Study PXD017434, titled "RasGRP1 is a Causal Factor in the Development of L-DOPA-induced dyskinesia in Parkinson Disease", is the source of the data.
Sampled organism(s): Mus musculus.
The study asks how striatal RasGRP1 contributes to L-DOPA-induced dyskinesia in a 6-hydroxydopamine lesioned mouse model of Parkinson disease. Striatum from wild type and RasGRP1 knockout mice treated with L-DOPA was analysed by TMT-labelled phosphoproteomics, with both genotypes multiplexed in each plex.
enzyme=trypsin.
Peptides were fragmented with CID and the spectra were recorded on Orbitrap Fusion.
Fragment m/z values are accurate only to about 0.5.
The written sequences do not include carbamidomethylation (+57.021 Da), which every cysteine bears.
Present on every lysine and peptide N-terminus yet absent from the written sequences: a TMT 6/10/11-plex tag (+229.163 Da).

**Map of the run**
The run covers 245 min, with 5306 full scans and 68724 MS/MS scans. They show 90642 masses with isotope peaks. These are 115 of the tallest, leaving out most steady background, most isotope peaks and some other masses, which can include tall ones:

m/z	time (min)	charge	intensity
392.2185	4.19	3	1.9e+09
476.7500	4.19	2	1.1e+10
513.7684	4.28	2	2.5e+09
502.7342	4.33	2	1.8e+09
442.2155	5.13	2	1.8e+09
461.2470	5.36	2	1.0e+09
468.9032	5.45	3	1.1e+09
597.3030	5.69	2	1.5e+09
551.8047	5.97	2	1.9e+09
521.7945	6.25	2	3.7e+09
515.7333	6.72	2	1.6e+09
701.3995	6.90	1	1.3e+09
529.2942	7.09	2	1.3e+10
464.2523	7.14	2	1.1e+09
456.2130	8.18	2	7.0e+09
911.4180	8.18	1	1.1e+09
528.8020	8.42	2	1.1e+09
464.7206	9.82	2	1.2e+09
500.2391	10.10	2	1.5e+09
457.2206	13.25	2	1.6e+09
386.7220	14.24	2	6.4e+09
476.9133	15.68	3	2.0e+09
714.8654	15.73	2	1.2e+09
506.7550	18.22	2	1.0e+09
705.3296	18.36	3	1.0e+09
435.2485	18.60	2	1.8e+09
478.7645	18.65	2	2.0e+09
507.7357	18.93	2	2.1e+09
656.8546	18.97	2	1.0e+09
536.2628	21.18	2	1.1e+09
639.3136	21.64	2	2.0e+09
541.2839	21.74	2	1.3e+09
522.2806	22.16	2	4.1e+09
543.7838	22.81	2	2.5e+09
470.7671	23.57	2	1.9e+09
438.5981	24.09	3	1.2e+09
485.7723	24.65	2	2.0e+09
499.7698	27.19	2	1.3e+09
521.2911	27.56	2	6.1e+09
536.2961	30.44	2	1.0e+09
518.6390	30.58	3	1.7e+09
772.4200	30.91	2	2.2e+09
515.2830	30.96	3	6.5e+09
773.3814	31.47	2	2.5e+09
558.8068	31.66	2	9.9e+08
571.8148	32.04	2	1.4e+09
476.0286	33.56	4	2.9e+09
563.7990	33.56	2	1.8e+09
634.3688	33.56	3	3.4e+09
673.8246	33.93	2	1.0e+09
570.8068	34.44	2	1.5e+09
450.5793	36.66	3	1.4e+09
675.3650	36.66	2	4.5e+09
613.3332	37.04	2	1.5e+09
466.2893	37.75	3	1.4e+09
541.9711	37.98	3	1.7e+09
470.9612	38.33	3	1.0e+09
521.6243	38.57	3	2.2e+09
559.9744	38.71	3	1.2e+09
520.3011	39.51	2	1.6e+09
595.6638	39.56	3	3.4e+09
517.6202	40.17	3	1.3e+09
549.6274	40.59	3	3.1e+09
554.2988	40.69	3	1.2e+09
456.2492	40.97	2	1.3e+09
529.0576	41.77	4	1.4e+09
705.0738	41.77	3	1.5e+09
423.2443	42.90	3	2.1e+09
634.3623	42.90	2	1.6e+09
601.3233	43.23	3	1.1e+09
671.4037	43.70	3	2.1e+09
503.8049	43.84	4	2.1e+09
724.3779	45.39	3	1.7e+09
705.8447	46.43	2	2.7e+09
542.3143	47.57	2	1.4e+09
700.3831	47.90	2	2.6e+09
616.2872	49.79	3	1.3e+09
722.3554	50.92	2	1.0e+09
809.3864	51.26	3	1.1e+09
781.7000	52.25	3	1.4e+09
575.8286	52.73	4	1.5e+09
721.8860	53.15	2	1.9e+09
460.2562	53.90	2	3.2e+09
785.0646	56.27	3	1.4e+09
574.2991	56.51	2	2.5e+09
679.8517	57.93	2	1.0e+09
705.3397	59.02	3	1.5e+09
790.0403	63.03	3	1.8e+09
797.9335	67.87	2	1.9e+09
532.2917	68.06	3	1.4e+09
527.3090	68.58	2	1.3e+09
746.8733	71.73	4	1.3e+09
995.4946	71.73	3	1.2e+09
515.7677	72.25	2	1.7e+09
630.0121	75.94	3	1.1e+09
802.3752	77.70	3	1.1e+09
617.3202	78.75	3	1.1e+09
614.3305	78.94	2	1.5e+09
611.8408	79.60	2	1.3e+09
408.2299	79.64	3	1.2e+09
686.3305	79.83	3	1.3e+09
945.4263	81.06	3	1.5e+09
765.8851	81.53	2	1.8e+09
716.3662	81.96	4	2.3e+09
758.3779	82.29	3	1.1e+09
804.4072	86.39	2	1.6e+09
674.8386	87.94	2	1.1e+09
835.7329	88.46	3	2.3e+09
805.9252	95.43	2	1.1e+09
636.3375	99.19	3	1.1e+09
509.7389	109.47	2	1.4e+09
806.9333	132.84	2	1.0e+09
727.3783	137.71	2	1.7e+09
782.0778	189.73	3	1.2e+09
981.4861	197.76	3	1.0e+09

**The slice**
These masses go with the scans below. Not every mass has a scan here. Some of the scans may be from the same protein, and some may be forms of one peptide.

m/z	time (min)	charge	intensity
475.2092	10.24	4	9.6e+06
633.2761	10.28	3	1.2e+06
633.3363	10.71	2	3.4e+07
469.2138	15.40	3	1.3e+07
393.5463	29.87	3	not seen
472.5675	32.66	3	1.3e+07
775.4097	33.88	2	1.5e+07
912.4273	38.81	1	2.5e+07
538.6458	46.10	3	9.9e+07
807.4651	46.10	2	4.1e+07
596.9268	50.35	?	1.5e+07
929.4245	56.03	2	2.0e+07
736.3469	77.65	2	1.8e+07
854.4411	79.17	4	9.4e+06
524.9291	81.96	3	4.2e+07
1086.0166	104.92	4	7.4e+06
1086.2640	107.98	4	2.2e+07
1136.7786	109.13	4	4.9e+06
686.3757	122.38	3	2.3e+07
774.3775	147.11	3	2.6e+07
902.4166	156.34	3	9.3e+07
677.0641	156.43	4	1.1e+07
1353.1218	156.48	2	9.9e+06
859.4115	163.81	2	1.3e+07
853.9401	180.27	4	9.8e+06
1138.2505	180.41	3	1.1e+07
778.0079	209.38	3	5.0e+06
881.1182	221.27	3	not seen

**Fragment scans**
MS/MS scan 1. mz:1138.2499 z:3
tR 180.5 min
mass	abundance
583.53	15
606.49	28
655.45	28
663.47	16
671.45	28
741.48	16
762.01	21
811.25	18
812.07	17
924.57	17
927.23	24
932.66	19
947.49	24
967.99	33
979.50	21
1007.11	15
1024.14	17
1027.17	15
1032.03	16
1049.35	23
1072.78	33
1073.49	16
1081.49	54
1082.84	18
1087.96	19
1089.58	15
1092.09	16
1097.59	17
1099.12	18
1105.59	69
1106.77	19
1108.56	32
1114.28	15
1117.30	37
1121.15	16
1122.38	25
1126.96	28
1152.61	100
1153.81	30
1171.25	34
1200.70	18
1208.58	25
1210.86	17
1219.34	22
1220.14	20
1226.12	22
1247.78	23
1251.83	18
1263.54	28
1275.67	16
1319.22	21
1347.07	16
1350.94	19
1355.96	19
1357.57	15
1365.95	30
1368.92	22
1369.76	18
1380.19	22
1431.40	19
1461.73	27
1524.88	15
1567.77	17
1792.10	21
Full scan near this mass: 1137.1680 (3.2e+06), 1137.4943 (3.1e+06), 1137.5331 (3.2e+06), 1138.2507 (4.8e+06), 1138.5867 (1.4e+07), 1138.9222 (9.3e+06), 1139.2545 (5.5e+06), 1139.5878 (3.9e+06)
Candidate: VQVDGSIGRS(ph)PTDEIANLVPSVQYSDK, probability 55% or VQVDGS(ph)IGRSPTDEIANLVPSVQYSDK, probability 20% or VQVDGSIGRSPT(ph)DEIANLVPSVQYSDK, probability 10%
What each peak is (first sequence): 1152.61 (y8), 1105.59 (prec-H3PO4+++), 1081.49 (b18++), 967.99 (b16++), 1072.78 (b18-H2O++), 1153.81 (y8 iso1), 671.45 (b4), 1461.73 (b25++ or y11-NH3), 1380.19 (y24-H3PO4++), 1792.10 (y14), 932.66 (b15++), 1251.83 (y9), 811.25 (b13++), 741.48 (y4)

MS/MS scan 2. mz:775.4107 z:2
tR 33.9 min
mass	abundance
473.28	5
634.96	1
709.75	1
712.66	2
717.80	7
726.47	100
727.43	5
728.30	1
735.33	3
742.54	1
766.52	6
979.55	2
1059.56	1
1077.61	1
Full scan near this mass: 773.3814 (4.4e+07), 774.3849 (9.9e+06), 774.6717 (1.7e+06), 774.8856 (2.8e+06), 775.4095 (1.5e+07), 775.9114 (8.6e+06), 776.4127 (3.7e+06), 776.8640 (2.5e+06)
Candidate: QLS(ph)SNTHPK, probability 25% or QLSS(ph)NTHPK, probability 20% or QLSSNT(ph)HPK, probability 15%
What each peak is (first sequence): 726.47 (prec-H3PO4++), 766.52 (prec-H2O++), 473.28 (y2), 979.55 (b7-H3PO4)

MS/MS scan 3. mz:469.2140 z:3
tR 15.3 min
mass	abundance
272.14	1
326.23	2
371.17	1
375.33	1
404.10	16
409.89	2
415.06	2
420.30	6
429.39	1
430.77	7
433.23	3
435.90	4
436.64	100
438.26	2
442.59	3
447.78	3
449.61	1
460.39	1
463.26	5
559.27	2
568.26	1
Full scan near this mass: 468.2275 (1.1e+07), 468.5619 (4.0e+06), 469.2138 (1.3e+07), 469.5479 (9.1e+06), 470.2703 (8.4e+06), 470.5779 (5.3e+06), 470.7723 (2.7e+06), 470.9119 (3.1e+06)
Candidate: S(ph)GSAHGS(ph)GK, probability 45% or SGS(ph)AHGS(ph)GK, probability 40%
What each peak is (first sequence): 436.64 (prec-H3PO4+++), 404.10 (b6++), 463.26 (prec-H2O+++), 438.26 (b7-H3PO4++)

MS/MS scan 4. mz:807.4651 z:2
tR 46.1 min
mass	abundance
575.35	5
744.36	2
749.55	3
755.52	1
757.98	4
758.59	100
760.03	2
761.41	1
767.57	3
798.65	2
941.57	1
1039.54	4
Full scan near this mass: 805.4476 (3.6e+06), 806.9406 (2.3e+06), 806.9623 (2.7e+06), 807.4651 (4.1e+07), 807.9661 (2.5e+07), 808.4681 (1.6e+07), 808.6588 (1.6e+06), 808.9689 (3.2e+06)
Candidate: KVS(ph)ADGAAK, probability 90%
What each peak is: 758.59 (prec-H3PO4++), 575.35 (y4), 1039.54 (b5), 798.65 (prec-H2O++), 755.52 (b3-H3PO4), 941.57 (b5-H3PO4)

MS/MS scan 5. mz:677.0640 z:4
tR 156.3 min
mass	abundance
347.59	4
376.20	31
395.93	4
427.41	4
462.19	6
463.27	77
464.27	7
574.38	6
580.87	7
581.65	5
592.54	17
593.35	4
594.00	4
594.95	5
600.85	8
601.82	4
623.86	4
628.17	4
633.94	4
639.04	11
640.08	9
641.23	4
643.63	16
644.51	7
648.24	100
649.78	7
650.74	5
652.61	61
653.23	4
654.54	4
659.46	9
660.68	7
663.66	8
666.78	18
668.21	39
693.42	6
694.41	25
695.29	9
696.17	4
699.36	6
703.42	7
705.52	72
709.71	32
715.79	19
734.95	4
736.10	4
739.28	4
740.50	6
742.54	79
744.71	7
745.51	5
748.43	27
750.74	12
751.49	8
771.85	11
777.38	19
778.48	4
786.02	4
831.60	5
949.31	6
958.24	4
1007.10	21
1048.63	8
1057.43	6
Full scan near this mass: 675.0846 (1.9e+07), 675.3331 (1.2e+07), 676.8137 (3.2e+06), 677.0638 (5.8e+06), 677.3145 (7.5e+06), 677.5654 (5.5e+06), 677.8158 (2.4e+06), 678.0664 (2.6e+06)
Candidate: QLHIEGAS(ph)LELS(ph)DDDTESK, probability 95%
What each peak is: 463.27 (y2), 652.61 (prec-H3PO4++++), 376.20 (y1), 694.41 (b10++), 1007.10 (b15++), 592.54 (y3), 750.74 (b11++ or y18-H3PO4+++), 771.85 (y11-H2O++), 1048.63 (b16-H2O++), 703.42 (b4-H2O), 464.27 (y2 iso1), 580.87 (b9-H3PO4++), 1057.43 (b16++), 574.38 (y3-H2O), 958.24 (b15-H3PO4++), 593.35 (y3 iso1)

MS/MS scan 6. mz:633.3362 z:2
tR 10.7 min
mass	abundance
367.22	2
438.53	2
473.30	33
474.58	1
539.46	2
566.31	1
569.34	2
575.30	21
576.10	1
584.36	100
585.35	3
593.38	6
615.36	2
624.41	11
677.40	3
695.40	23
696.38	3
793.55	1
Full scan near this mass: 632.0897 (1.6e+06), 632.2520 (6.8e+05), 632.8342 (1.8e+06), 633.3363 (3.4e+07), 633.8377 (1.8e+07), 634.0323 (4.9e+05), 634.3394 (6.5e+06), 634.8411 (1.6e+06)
Candidate: HATSS(ph)PK, probability 80% or HATS(ph)SPK, probability 15%
What each peak is (first sequence): 584.36 (prec-H3PO4++), 473.30 (y2), 695.40 (b5-H3PO4), 624.41 (prec-H2O++), 696.38 (b5-H3PO4 iso1), 367.22 (b1)

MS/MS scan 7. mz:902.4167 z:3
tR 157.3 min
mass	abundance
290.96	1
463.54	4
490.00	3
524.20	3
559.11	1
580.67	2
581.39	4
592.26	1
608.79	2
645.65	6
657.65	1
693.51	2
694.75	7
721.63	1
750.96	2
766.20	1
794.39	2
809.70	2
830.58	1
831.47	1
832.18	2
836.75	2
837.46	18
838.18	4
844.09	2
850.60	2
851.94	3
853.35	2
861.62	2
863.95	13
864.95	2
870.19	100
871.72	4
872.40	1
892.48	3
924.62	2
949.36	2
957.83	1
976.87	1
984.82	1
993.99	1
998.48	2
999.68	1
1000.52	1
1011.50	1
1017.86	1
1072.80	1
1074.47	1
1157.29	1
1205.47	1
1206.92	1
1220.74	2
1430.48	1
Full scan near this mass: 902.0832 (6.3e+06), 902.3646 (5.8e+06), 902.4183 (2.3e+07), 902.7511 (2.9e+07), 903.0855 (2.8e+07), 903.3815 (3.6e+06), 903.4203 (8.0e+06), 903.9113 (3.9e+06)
Candidate: QLHIEGAS(ph)LELS(ph)DDDTESK, probability 85% or QLHIEGAS(ph)LELSDDDT(ph)ESK, probability 10%
What each peak is (first sequence): 870.19 (prec-H3PO4+++), 863.95 (y12++), 694.75 (b10++), 645.65 (b10-H3PO4++), 463.54 (y2), 490.00 (b7++), 850.60 (b5), 1220.74 (y9-H3PO4)

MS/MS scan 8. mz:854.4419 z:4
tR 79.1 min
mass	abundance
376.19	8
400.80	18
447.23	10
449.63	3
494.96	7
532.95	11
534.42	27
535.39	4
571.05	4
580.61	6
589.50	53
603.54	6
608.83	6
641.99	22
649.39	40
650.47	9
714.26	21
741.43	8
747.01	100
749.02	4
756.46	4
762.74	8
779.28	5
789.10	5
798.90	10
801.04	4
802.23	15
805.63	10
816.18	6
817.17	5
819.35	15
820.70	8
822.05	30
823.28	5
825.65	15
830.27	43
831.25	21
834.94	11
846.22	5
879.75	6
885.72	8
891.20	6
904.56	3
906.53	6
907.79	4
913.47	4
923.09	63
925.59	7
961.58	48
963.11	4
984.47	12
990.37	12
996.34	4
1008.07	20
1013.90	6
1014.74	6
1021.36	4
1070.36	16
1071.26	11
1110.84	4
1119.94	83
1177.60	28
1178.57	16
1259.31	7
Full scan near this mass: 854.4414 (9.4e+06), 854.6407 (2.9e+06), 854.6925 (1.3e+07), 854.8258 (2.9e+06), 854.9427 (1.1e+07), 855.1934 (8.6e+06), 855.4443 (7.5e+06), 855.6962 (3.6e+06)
Candidate: GKSS(ph)PKENPDDSEVPSSSGIDSAK, probability 80% or GKS(ph)SPKENPDDSEVPSSSGIDSAK, probability 20%
What each peak is (first sequence): 747.01 (y13++), 1119.94 (b14++), 923.09 (b20+++), 589.50 (y10++), 961.58 (b21+++), 830.27 (prec-H3PO4++++), 649.39 (y4), 1177.60 (y10), 534.42 (y3), 400.80 (b4-H3PO4++), 1070.36 (b13++), 1178.57 (y10 iso1), 819.35 (y6), 990.37 (b22+++), 798.90 (b8++), 447.23 (y2), 650.47 (y4 iso1), 376.19 (y1), 1259.31 (y20++), 906.53 (y7), 1021.36 (b13-H3PO4++), 535.39 (y3 iso1), 904.56 (b10++)

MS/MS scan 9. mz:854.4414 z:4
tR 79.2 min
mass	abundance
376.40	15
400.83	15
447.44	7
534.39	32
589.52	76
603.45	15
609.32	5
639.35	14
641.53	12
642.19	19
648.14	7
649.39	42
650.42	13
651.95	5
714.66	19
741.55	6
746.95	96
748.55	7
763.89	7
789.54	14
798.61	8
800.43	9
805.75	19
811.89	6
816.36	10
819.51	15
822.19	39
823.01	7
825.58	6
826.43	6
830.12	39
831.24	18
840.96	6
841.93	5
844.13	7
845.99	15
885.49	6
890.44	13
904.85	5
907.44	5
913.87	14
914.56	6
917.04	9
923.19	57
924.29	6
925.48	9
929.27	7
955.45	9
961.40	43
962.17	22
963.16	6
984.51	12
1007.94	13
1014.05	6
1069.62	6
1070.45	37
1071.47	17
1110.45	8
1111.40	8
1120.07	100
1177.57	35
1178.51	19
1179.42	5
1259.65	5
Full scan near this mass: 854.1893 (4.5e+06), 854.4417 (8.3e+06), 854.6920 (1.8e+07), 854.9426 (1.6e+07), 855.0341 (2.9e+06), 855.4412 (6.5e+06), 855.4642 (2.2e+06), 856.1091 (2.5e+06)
Candidate: GKSS(ph)PKENPDDSEVPSSSGIDSAK, probability 75% or GKS(ph)SPKENPDDSEVPSSSGIDSAK, probability 20%
What each peak is (first sequence): 746.95 (y13++), 589.52 (y10++), 923.19 (b20+++), 961.40 (b21+++), 649.39 (y4), 830.12 (prec-H3PO4++++), 1070.45 (b13++ or b14-H3PO4++), 1177.57 (y10), 534.39 (y3), 1178.51 (y10 iso1), 400.83 (b4-H3PO4++), 376.40 (y1), 819.51 (y6), 650.42 (y4 iso1), 447.44 (y2), 741.55 (b7++)

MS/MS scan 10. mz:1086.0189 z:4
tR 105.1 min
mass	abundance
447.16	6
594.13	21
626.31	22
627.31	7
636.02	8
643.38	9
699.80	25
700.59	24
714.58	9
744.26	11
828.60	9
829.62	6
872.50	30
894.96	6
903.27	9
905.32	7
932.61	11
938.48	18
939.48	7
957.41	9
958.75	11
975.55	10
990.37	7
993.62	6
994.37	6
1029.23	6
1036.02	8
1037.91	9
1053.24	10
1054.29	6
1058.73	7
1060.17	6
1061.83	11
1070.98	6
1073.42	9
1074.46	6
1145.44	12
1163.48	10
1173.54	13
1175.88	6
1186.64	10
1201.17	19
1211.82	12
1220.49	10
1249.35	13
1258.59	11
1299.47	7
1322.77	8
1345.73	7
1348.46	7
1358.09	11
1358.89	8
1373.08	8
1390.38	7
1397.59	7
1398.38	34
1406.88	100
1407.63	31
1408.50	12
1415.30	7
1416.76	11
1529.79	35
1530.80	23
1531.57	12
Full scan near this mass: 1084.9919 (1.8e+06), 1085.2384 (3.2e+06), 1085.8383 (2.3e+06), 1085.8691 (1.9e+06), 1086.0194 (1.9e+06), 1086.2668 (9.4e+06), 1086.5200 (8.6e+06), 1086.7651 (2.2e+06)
Candidate: QADVADQQTTELPAENGETENQS(ph)PASEEEKEAK, probability 60% or QADVADQQTTELPAENGETENQSPAS(ph)EEEKEAK, probability 20% or QADVADQQTTELPAENGET(ph)ENQSPASEEEKEAK, probability 10%
What each peak is (first sequence): 1406.88 (y21++), 1529.79 (b12), 1407.63 (y8), 1530.80 (b12 iso1), 626.31 (b4-NH3), 1201.17 (y17++), 938.48 (y21+++), 1408.50 (y8 iso1), 1358.09 (y20++ or y21-H3PO4++), 1416.76 (b11), 1061.83 (prec-H3PO4++++), 1186.64 (b9), 643.38 (b4), 957.41 (b7), 714.58 (b5), 1322.77 (y19++), 1397.59 (y21-H2O++), 627.31 (b4-NH3 iso1), 447.16 (y2)

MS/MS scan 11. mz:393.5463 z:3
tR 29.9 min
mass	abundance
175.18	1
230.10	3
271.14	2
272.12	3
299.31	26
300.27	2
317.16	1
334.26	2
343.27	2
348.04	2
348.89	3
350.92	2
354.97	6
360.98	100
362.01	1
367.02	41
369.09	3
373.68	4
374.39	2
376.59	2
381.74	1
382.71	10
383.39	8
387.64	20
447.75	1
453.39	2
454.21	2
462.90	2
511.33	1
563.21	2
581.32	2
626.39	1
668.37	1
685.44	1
Candidate: SPS(ph)GLRPR, probability 75% or S(ph)PSGLRPR, probability 20%
What each peak is (first sequence): 360.98 (prec-H3PO4+++), 367.02 (b5-H2O++), 387.64 (prec-H2O+++), 382.71 (y7-H3PO4++), 383.39 (y6++), 272.12 (y2)

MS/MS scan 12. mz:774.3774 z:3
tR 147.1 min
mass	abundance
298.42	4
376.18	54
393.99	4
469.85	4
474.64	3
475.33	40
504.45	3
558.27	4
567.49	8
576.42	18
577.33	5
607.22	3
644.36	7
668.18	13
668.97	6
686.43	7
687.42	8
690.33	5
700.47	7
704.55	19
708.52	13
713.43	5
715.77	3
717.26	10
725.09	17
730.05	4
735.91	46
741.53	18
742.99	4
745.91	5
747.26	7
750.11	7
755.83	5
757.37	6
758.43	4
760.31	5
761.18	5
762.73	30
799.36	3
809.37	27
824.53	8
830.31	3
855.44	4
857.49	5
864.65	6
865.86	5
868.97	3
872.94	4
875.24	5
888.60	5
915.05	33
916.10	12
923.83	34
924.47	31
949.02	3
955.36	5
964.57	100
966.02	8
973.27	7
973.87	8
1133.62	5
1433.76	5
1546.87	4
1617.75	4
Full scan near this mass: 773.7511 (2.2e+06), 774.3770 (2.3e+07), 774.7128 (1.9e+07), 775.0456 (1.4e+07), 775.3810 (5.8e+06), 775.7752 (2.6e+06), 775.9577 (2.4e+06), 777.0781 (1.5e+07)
Candidate: GQGTAS(ph)PGS(ph)VSDLAQTVK, probability 65% or GQGTAS(ph)PGSVS(ph)DLAQTVK, probability 20% or GQGT(ph)ASPGS(ph)VSDLAQTVK, probability 5%
What each peak is (first sequence): 964.57 (b17-H2O++), 376.18 (y1), 475.33 (y2), 923.83 (b16++), 915.05 (b16-H2O++), 809.37 (b14++), 704.55 (y4), 576.42 (y3), 725.09 (b13-H3PO4++), 708.52 (b12-H2O++), 668.18 (b12-H3PO4++), 717.26 (b12++), 567.49 (b10-H3PO4++), 687.42 (y4-NH3), 973.87 (b17++), 824.53 (b15-H3PO4++), 686.43 (y4-H2O), 644.36 (b5), 1133.62 (b10-H3PO4), 755.83 (y12++), 760.31 (b14-H3PO4++), 577.33 (y3 iso1), 713.43 (b6-H3PO4), 888.60 (y6), 1617.75 (b14), 607.22 (b10-H2O++)

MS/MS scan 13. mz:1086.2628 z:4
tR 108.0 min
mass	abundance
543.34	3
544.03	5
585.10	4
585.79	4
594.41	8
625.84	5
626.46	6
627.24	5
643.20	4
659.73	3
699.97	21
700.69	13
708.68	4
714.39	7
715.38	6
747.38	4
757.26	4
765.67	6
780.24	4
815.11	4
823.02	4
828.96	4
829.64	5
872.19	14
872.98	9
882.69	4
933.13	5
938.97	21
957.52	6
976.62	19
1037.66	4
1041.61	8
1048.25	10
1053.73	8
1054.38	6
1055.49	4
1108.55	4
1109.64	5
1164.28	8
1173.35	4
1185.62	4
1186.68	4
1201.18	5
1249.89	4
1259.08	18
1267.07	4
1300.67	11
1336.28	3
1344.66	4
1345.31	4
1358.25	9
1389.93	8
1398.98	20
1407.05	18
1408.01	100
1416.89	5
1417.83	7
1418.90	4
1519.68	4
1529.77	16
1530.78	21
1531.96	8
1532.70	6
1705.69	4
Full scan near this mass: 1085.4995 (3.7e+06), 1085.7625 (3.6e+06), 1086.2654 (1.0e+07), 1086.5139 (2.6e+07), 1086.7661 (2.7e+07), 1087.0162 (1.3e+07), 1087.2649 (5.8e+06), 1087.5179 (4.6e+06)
Candidate: QADVADQQTTELPAEN(deam)GETENQS(ph)PASEEEKEAK, probability 70% or QADVADQQTTELPAENGETEN(deam)QS(ph)PASEEEKEAK, probability 15% or QADVADQQTTELPAENGETENQ(deam)S(ph)PASEEEKEAK, probability 5%
What each peak is (first sequence): 1408.01 (y8), 976.62 (y22+++), 1407.05 (y21++), 1529.77 (b12), 872.19 (y11++), 1300.67 (b22++), 1358.25 (y21-H3PO4++), 714.39 (b5), 957.52 (b7), 1416.89 (b11), 1201.18 (y17++), 829.64 (b6), 1186.68 (b9), 823.02 (y11-H3PO4++)

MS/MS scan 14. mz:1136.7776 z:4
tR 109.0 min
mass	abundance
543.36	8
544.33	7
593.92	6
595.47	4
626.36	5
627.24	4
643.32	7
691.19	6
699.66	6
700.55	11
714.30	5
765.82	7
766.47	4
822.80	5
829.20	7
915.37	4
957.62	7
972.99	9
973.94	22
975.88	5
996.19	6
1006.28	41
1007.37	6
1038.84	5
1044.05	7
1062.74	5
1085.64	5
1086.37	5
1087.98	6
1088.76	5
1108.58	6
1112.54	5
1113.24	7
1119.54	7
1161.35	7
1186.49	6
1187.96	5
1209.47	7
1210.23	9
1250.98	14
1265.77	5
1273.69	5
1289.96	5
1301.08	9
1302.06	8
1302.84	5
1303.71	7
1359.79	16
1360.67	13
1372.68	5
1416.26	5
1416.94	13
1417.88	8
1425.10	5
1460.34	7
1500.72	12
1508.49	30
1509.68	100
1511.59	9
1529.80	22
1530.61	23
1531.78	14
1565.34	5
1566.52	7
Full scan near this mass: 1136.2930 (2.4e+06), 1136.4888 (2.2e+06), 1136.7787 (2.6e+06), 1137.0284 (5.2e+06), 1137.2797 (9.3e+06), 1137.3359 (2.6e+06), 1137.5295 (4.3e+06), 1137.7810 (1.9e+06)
Candidate: QADVADQQTTELPAEN(deam)GETENQS(ph)PASEEEKEAKSD, probability 80% or QADVADQQTTELPAENGETEN(deam)QS(ph)PASEEEKEAKSD, probability 5%
What each peak is (first sequence): 1006.28 (y23+++), 1508.49 (y23++), 1530.61 (b12 iso1), 1529.80 (b12), 1359.79 (y20++), 1416.94 (b11), 972.99 (y13++), 1301.08 (b22++), 1511.59 (b26++), 1417.88 (b11 iso1), 643.32 (b4), 957.62 (b7), 1186.49 (b9), 1273.69 (y18++), 714.30 (b5), 1085.64 (b8), 626.36 (b4-NH3)

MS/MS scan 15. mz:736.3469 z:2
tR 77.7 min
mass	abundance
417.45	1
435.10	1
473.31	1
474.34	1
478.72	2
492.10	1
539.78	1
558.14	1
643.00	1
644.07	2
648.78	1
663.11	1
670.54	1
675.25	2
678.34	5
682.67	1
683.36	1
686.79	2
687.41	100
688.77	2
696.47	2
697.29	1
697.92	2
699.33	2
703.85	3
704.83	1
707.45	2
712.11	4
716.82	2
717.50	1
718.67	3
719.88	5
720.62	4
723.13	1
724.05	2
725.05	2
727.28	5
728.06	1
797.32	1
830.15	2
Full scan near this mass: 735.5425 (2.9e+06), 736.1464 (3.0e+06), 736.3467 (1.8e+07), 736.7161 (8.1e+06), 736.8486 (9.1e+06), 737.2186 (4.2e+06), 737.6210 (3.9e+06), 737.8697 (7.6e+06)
Candidate: unidentified

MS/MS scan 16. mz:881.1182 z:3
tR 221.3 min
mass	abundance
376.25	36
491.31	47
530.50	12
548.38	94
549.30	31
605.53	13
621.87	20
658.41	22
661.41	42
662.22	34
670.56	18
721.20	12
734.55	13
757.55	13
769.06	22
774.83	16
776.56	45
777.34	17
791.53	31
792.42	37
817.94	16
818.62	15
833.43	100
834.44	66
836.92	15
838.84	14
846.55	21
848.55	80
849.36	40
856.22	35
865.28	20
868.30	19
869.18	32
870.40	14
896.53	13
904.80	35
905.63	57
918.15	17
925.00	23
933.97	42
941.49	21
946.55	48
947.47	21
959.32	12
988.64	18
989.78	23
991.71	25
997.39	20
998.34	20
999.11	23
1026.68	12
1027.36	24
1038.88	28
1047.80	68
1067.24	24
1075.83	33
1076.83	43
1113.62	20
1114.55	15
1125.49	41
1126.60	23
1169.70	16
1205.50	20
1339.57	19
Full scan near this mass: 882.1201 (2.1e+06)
Candidate: SSSS(ph)PELQTLQDILGDLGDK, probability 45% or SS(ph)SSPELQTLQDILGDLGDK, probability 20% or SSS(ph)SPELQTLQDILGDLGDK, probability 20% or S(ph)SSSPELQTLQDILGDLGDK, probability 10%
What each peak is (first sequence): 833.43 (y6), 548.38 (y3), 1047.80 (b17++), 834.44 (y6 iso1), 946.55 (y7), 491.31 (y2 or b3), 776.56 (y5), 661.41 (y4), 1125.49 (b8), 376.25 (y1), 904.80 (b14++), 856.22 (b14-H3PO4++), 1075.83 (b18++ or y17++), 549.30 (y3 iso1), 1067.24 (b18-H2O++ or y17-H2O++), 1126.60 (b8 iso1), 658.41 (b4), 947.47 (y7 iso1), 997.39 (b7), 1339.57 (b10), 670.56 (b10++), 734.55 (b11++), 530.50 (y8++)

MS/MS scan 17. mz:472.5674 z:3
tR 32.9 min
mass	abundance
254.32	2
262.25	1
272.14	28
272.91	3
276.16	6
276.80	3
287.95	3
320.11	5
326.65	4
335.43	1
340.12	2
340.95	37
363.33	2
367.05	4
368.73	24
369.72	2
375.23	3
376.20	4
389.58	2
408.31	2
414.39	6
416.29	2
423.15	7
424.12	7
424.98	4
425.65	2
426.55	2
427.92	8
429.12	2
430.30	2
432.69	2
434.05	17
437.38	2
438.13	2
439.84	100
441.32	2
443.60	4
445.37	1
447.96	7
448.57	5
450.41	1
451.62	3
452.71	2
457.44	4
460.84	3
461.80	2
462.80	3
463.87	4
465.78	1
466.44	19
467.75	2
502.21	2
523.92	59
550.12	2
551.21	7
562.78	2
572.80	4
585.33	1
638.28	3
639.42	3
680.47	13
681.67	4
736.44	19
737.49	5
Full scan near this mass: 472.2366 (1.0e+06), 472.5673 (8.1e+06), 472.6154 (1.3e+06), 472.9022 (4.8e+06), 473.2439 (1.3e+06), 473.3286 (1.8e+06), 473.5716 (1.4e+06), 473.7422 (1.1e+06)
Candidate: AIHEPAES(ph)PR, probability 99%
What each peak is: 439.84 (prec-H3PO4+++), 523.92 (b8-H3PO4++), 340.95 (b4++), 272.14 (y2), 368.73 (y6++), 736.44 (y6), 680.47 (b4), 414.39 (b2), 737.49 (y6 iso1)

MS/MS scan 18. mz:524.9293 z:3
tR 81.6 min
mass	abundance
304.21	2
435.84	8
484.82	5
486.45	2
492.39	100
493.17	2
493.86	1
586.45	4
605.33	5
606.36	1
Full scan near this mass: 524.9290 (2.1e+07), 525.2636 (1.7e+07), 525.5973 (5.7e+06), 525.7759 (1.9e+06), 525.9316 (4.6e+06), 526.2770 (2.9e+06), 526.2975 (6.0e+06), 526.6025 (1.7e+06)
Candidate: LFDVGGQRS(ph)ER, probability 85%
What each peak is: 492.39 (prec-H3PO4+++), 605.33 (b3), 484.82 (y8++), 586.45 (b9-H3PO4++), 304.21 (y2), 606.36 (b3 iso1)

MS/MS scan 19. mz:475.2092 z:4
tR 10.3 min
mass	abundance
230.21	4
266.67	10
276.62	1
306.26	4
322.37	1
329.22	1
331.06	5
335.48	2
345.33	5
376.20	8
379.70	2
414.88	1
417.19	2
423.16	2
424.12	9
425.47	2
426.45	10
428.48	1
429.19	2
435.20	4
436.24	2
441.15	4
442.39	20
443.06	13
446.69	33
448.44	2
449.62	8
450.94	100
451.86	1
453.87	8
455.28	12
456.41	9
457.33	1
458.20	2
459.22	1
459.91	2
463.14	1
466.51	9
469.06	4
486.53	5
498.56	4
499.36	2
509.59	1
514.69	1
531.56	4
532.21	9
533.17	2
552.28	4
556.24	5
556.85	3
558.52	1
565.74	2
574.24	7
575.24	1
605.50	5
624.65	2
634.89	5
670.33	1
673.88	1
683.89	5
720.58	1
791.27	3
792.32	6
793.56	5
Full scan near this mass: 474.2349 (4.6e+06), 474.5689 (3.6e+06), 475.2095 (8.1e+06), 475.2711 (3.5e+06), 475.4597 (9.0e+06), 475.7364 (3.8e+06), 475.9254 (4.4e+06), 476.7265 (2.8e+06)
Candidate: GHQHS(ph)VCNHPEMR, probability 99%
What each peak is: 450.94 (prec-H3PO4++++), 266.67 (y4++), 532.21 (y4), 424.12 (b2), 556.24 (y9-H3PO4++), 634.89 (b9-H3PO4++), 552.28 (b3), 435.20 (y3), 306.26 (y2), 533.17 (y4 iso1)

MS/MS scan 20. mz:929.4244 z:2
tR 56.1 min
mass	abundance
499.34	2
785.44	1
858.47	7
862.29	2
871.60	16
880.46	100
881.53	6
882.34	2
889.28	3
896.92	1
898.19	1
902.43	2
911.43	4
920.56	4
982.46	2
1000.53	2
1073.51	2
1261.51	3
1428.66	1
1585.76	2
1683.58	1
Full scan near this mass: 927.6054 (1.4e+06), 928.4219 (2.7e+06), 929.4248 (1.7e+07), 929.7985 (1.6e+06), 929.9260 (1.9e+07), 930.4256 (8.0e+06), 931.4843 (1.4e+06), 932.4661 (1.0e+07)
Candidate: TVS(ph)TSSQPEENVDR, probability 75% or T(ph)VSTSSQPEENVDR, probability 10%
What each peak is (first sequence): 880.46 (prec-H3PO4++), 858.47 (y7), 920.56 (prec-H2O++), 1261.51 (y11), 982.46 (b7-H2O), 499.34 (b3-H3PO4), 1000.53 (b7), 902.43 (b7-H3PO4), 1585.76 (b13-H3PO4), 1073.51 (y9), 785.44 (b5), 1428.66 (y12)

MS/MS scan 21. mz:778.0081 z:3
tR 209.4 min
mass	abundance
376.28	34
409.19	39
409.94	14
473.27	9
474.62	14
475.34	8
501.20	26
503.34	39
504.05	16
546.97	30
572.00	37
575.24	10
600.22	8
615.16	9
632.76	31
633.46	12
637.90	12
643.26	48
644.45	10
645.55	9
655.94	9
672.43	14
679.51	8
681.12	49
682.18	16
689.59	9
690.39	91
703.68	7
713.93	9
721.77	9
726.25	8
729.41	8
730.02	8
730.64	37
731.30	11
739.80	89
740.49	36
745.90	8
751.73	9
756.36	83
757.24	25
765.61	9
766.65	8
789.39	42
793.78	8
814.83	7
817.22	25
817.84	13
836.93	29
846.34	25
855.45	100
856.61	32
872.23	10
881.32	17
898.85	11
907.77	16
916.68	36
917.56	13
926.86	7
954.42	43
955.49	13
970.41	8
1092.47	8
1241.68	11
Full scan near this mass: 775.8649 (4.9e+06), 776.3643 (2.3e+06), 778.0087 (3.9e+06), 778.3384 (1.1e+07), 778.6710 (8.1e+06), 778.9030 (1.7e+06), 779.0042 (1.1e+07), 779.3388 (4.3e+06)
Candidate: no peptide assigned

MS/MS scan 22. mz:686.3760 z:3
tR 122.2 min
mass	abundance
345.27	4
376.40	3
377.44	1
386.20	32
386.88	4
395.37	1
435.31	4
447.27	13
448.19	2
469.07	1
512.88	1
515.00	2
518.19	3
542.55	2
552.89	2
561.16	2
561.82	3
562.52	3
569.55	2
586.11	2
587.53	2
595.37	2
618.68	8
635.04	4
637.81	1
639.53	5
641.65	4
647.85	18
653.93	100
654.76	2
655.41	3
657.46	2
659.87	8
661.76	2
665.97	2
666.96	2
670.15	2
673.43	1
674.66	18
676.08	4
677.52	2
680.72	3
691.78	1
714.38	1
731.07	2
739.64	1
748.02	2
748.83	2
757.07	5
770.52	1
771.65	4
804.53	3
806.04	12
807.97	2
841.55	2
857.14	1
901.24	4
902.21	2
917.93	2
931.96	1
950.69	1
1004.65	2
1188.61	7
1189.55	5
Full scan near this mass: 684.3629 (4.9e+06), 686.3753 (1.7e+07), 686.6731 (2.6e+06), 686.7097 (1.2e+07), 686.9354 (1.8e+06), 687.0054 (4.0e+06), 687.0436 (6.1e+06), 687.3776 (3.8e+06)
Candidate: DKS(ph)PSSLLEDAK, probability 98%
What each peak is: 653.93 (prec-H3PO4+++), 386.20 (b3-H3PO4++), 447.27 (y2), 806.04 (b10++), 1188.61 (y9), 757.07 (b10-H3PO4++), 1189.55 (y9 iso1), 635.04 (b8-H3PO4++), 771.65 (b3-H3PO4), 345.27 (b1), 804.53 (y5), 376.40 (y1), 1004.65 (y7), 448.19 (y2 iso1)

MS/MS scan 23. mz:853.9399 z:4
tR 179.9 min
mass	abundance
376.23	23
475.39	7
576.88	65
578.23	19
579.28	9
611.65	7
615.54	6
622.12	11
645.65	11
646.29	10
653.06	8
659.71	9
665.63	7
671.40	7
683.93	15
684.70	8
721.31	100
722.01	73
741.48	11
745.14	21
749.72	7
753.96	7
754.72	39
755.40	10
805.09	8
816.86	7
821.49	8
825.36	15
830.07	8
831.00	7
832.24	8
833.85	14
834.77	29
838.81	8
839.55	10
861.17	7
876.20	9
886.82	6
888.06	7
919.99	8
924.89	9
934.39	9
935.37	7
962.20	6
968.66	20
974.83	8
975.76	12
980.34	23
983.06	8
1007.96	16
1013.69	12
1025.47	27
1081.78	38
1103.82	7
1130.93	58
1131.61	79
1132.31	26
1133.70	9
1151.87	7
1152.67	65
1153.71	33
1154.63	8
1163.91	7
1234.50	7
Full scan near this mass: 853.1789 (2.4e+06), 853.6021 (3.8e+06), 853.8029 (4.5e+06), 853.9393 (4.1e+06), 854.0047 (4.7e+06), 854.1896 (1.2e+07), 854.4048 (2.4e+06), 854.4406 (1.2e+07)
Candidate: VQVDGSIGRS(ph)PTDEIANLVPSVQYSDK, probability 55% or VQVDGS(ph)IGRSPTDEIANLVPSVQYSDK, probability 25% or VQVDGSIGRSPT(ph)DEIANLVPSVQYSDK, probability 10%
What each peak is (first sequence): 1152.67 (y8), 576.88 (y8++), 1130.93 (b19++ or b20-H3PO4++), 1081.78 (b18++), 1153.71 (y8 iso1), 1025.47 (b17++), 376.23 (y1), 578.23 (y3), 741.48 (y4), 579.28 (y3 iso1), 876.20 (b14++), 832.24 (y13++), 671.40 (b4), 753.96 (b12++)

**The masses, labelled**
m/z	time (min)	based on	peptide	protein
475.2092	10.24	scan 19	GHQHS(ph)VCNHPEMR	Znf365
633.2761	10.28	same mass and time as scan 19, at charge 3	GHQHS(ph)VCNHPEMR	Znf365
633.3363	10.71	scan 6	HATSS(ph)PK (site uncertain)	Adcy9
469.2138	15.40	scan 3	S(ph)GSAHGS(ph)GK (site uncertain)	Tra2b
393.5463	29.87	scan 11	SPS(ph)GLRPR (site uncertain)	Tsc2
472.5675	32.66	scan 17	AIHEPAES(ph)PR	Znf365
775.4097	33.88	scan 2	QLS(ph)SNTHPK (only a guess)	Adcy9, if the peptide is right
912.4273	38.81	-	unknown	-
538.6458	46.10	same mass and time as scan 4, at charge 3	KVS(ph)ADGAAK	Hmgn1
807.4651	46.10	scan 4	KVS(ph)ADGAAK	Hmgn1
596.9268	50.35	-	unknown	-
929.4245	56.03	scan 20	TVS(ph)TSSQPEENVDR (site uncertain)	Abl2
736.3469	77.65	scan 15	unknown	-
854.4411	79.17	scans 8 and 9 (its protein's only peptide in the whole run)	GKSS(ph)PKENPDDSEVPSSSGIDSAK (site uncertain)	Gtf3c3 (rests on one peptide)
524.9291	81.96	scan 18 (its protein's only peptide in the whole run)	LFDVGGQRS(ph)ER	Gnao1 (rests on one peptide)
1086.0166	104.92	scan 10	QADVADQQTTELPAENGETENQS(ph)PASEEEKEAK (site uncertain)	Hmgn1
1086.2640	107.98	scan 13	QADVADQQTTELPAEN(deam)GETENQS(ph)PASEEEKEAK (uncertain)	Hmgn1
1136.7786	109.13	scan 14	QADVADQQTTELPAEN(deam)GETENQS(ph)PASEEEKEAKSD (uncertain)	Hmgn1
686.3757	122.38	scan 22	DKS(ph)PSSLLEDAK	Abl2
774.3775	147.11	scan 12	GQGTAS(ph)PGS(ph)VSDLAQTVK (site uncertain)	Adcy9
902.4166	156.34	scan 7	QLHIEGAS(ph)LELS(ph)DDDTESK (site uncertain)	Myh10
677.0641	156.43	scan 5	QLHIEGAS(ph)LELS(ph)DDDTESK	Myh10
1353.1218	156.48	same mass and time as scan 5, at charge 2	QLHIEGAS(ph)LELS(ph)DDDTESK	Myh10
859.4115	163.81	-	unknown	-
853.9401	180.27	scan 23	VQVDGSIGRS(ph)PTDEIANLVPSVQYSDK (site uncertain)	Adcy9
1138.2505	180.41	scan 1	VQVDGSIGRS(ph)PTDEIANLVPSVQYSDK (site uncertain)	Adcy9
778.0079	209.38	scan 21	unknown	-
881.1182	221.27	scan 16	SSSS(ph)PELQTLQDILGDLGDK (site uncertain)	Tsc2

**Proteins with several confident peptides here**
- Scans 1, 6, 12 and 23: 3 peptides of Adenylate cyclase type 9 (Adcy9, P51830). These scans cover residues 361-367, 605-622 and 1264-1290 of its 1353 residues. Scan 2 may belong here too.
- Scans 4, 10, 13 and 14: 3 peptides of Non-histone chromosomal protein HMG-14 (Hmgn1, P18608). These scans cover residues 5-13 and 62-96 of its 96 residues.
- Scans 11 and 16: 2 peptides of Tuberin (Tsc2, Q61037). These scans cover residues 1386-1405 and 1455-1462 of its 1814 residues.
- Scans 17 and 19: 2 peptides of Protein ZNF365 (Znf365, Q8BG89). These scans cover residues 325-337 and 363-372 of its 408 residues.
- Scans 20 and 22: 2 peptides of Tyrosine-protein kinase ABL2 (Abl2, Q4JIM5). These scans cover residues 630-641 and 817-830 of its 1182 residues.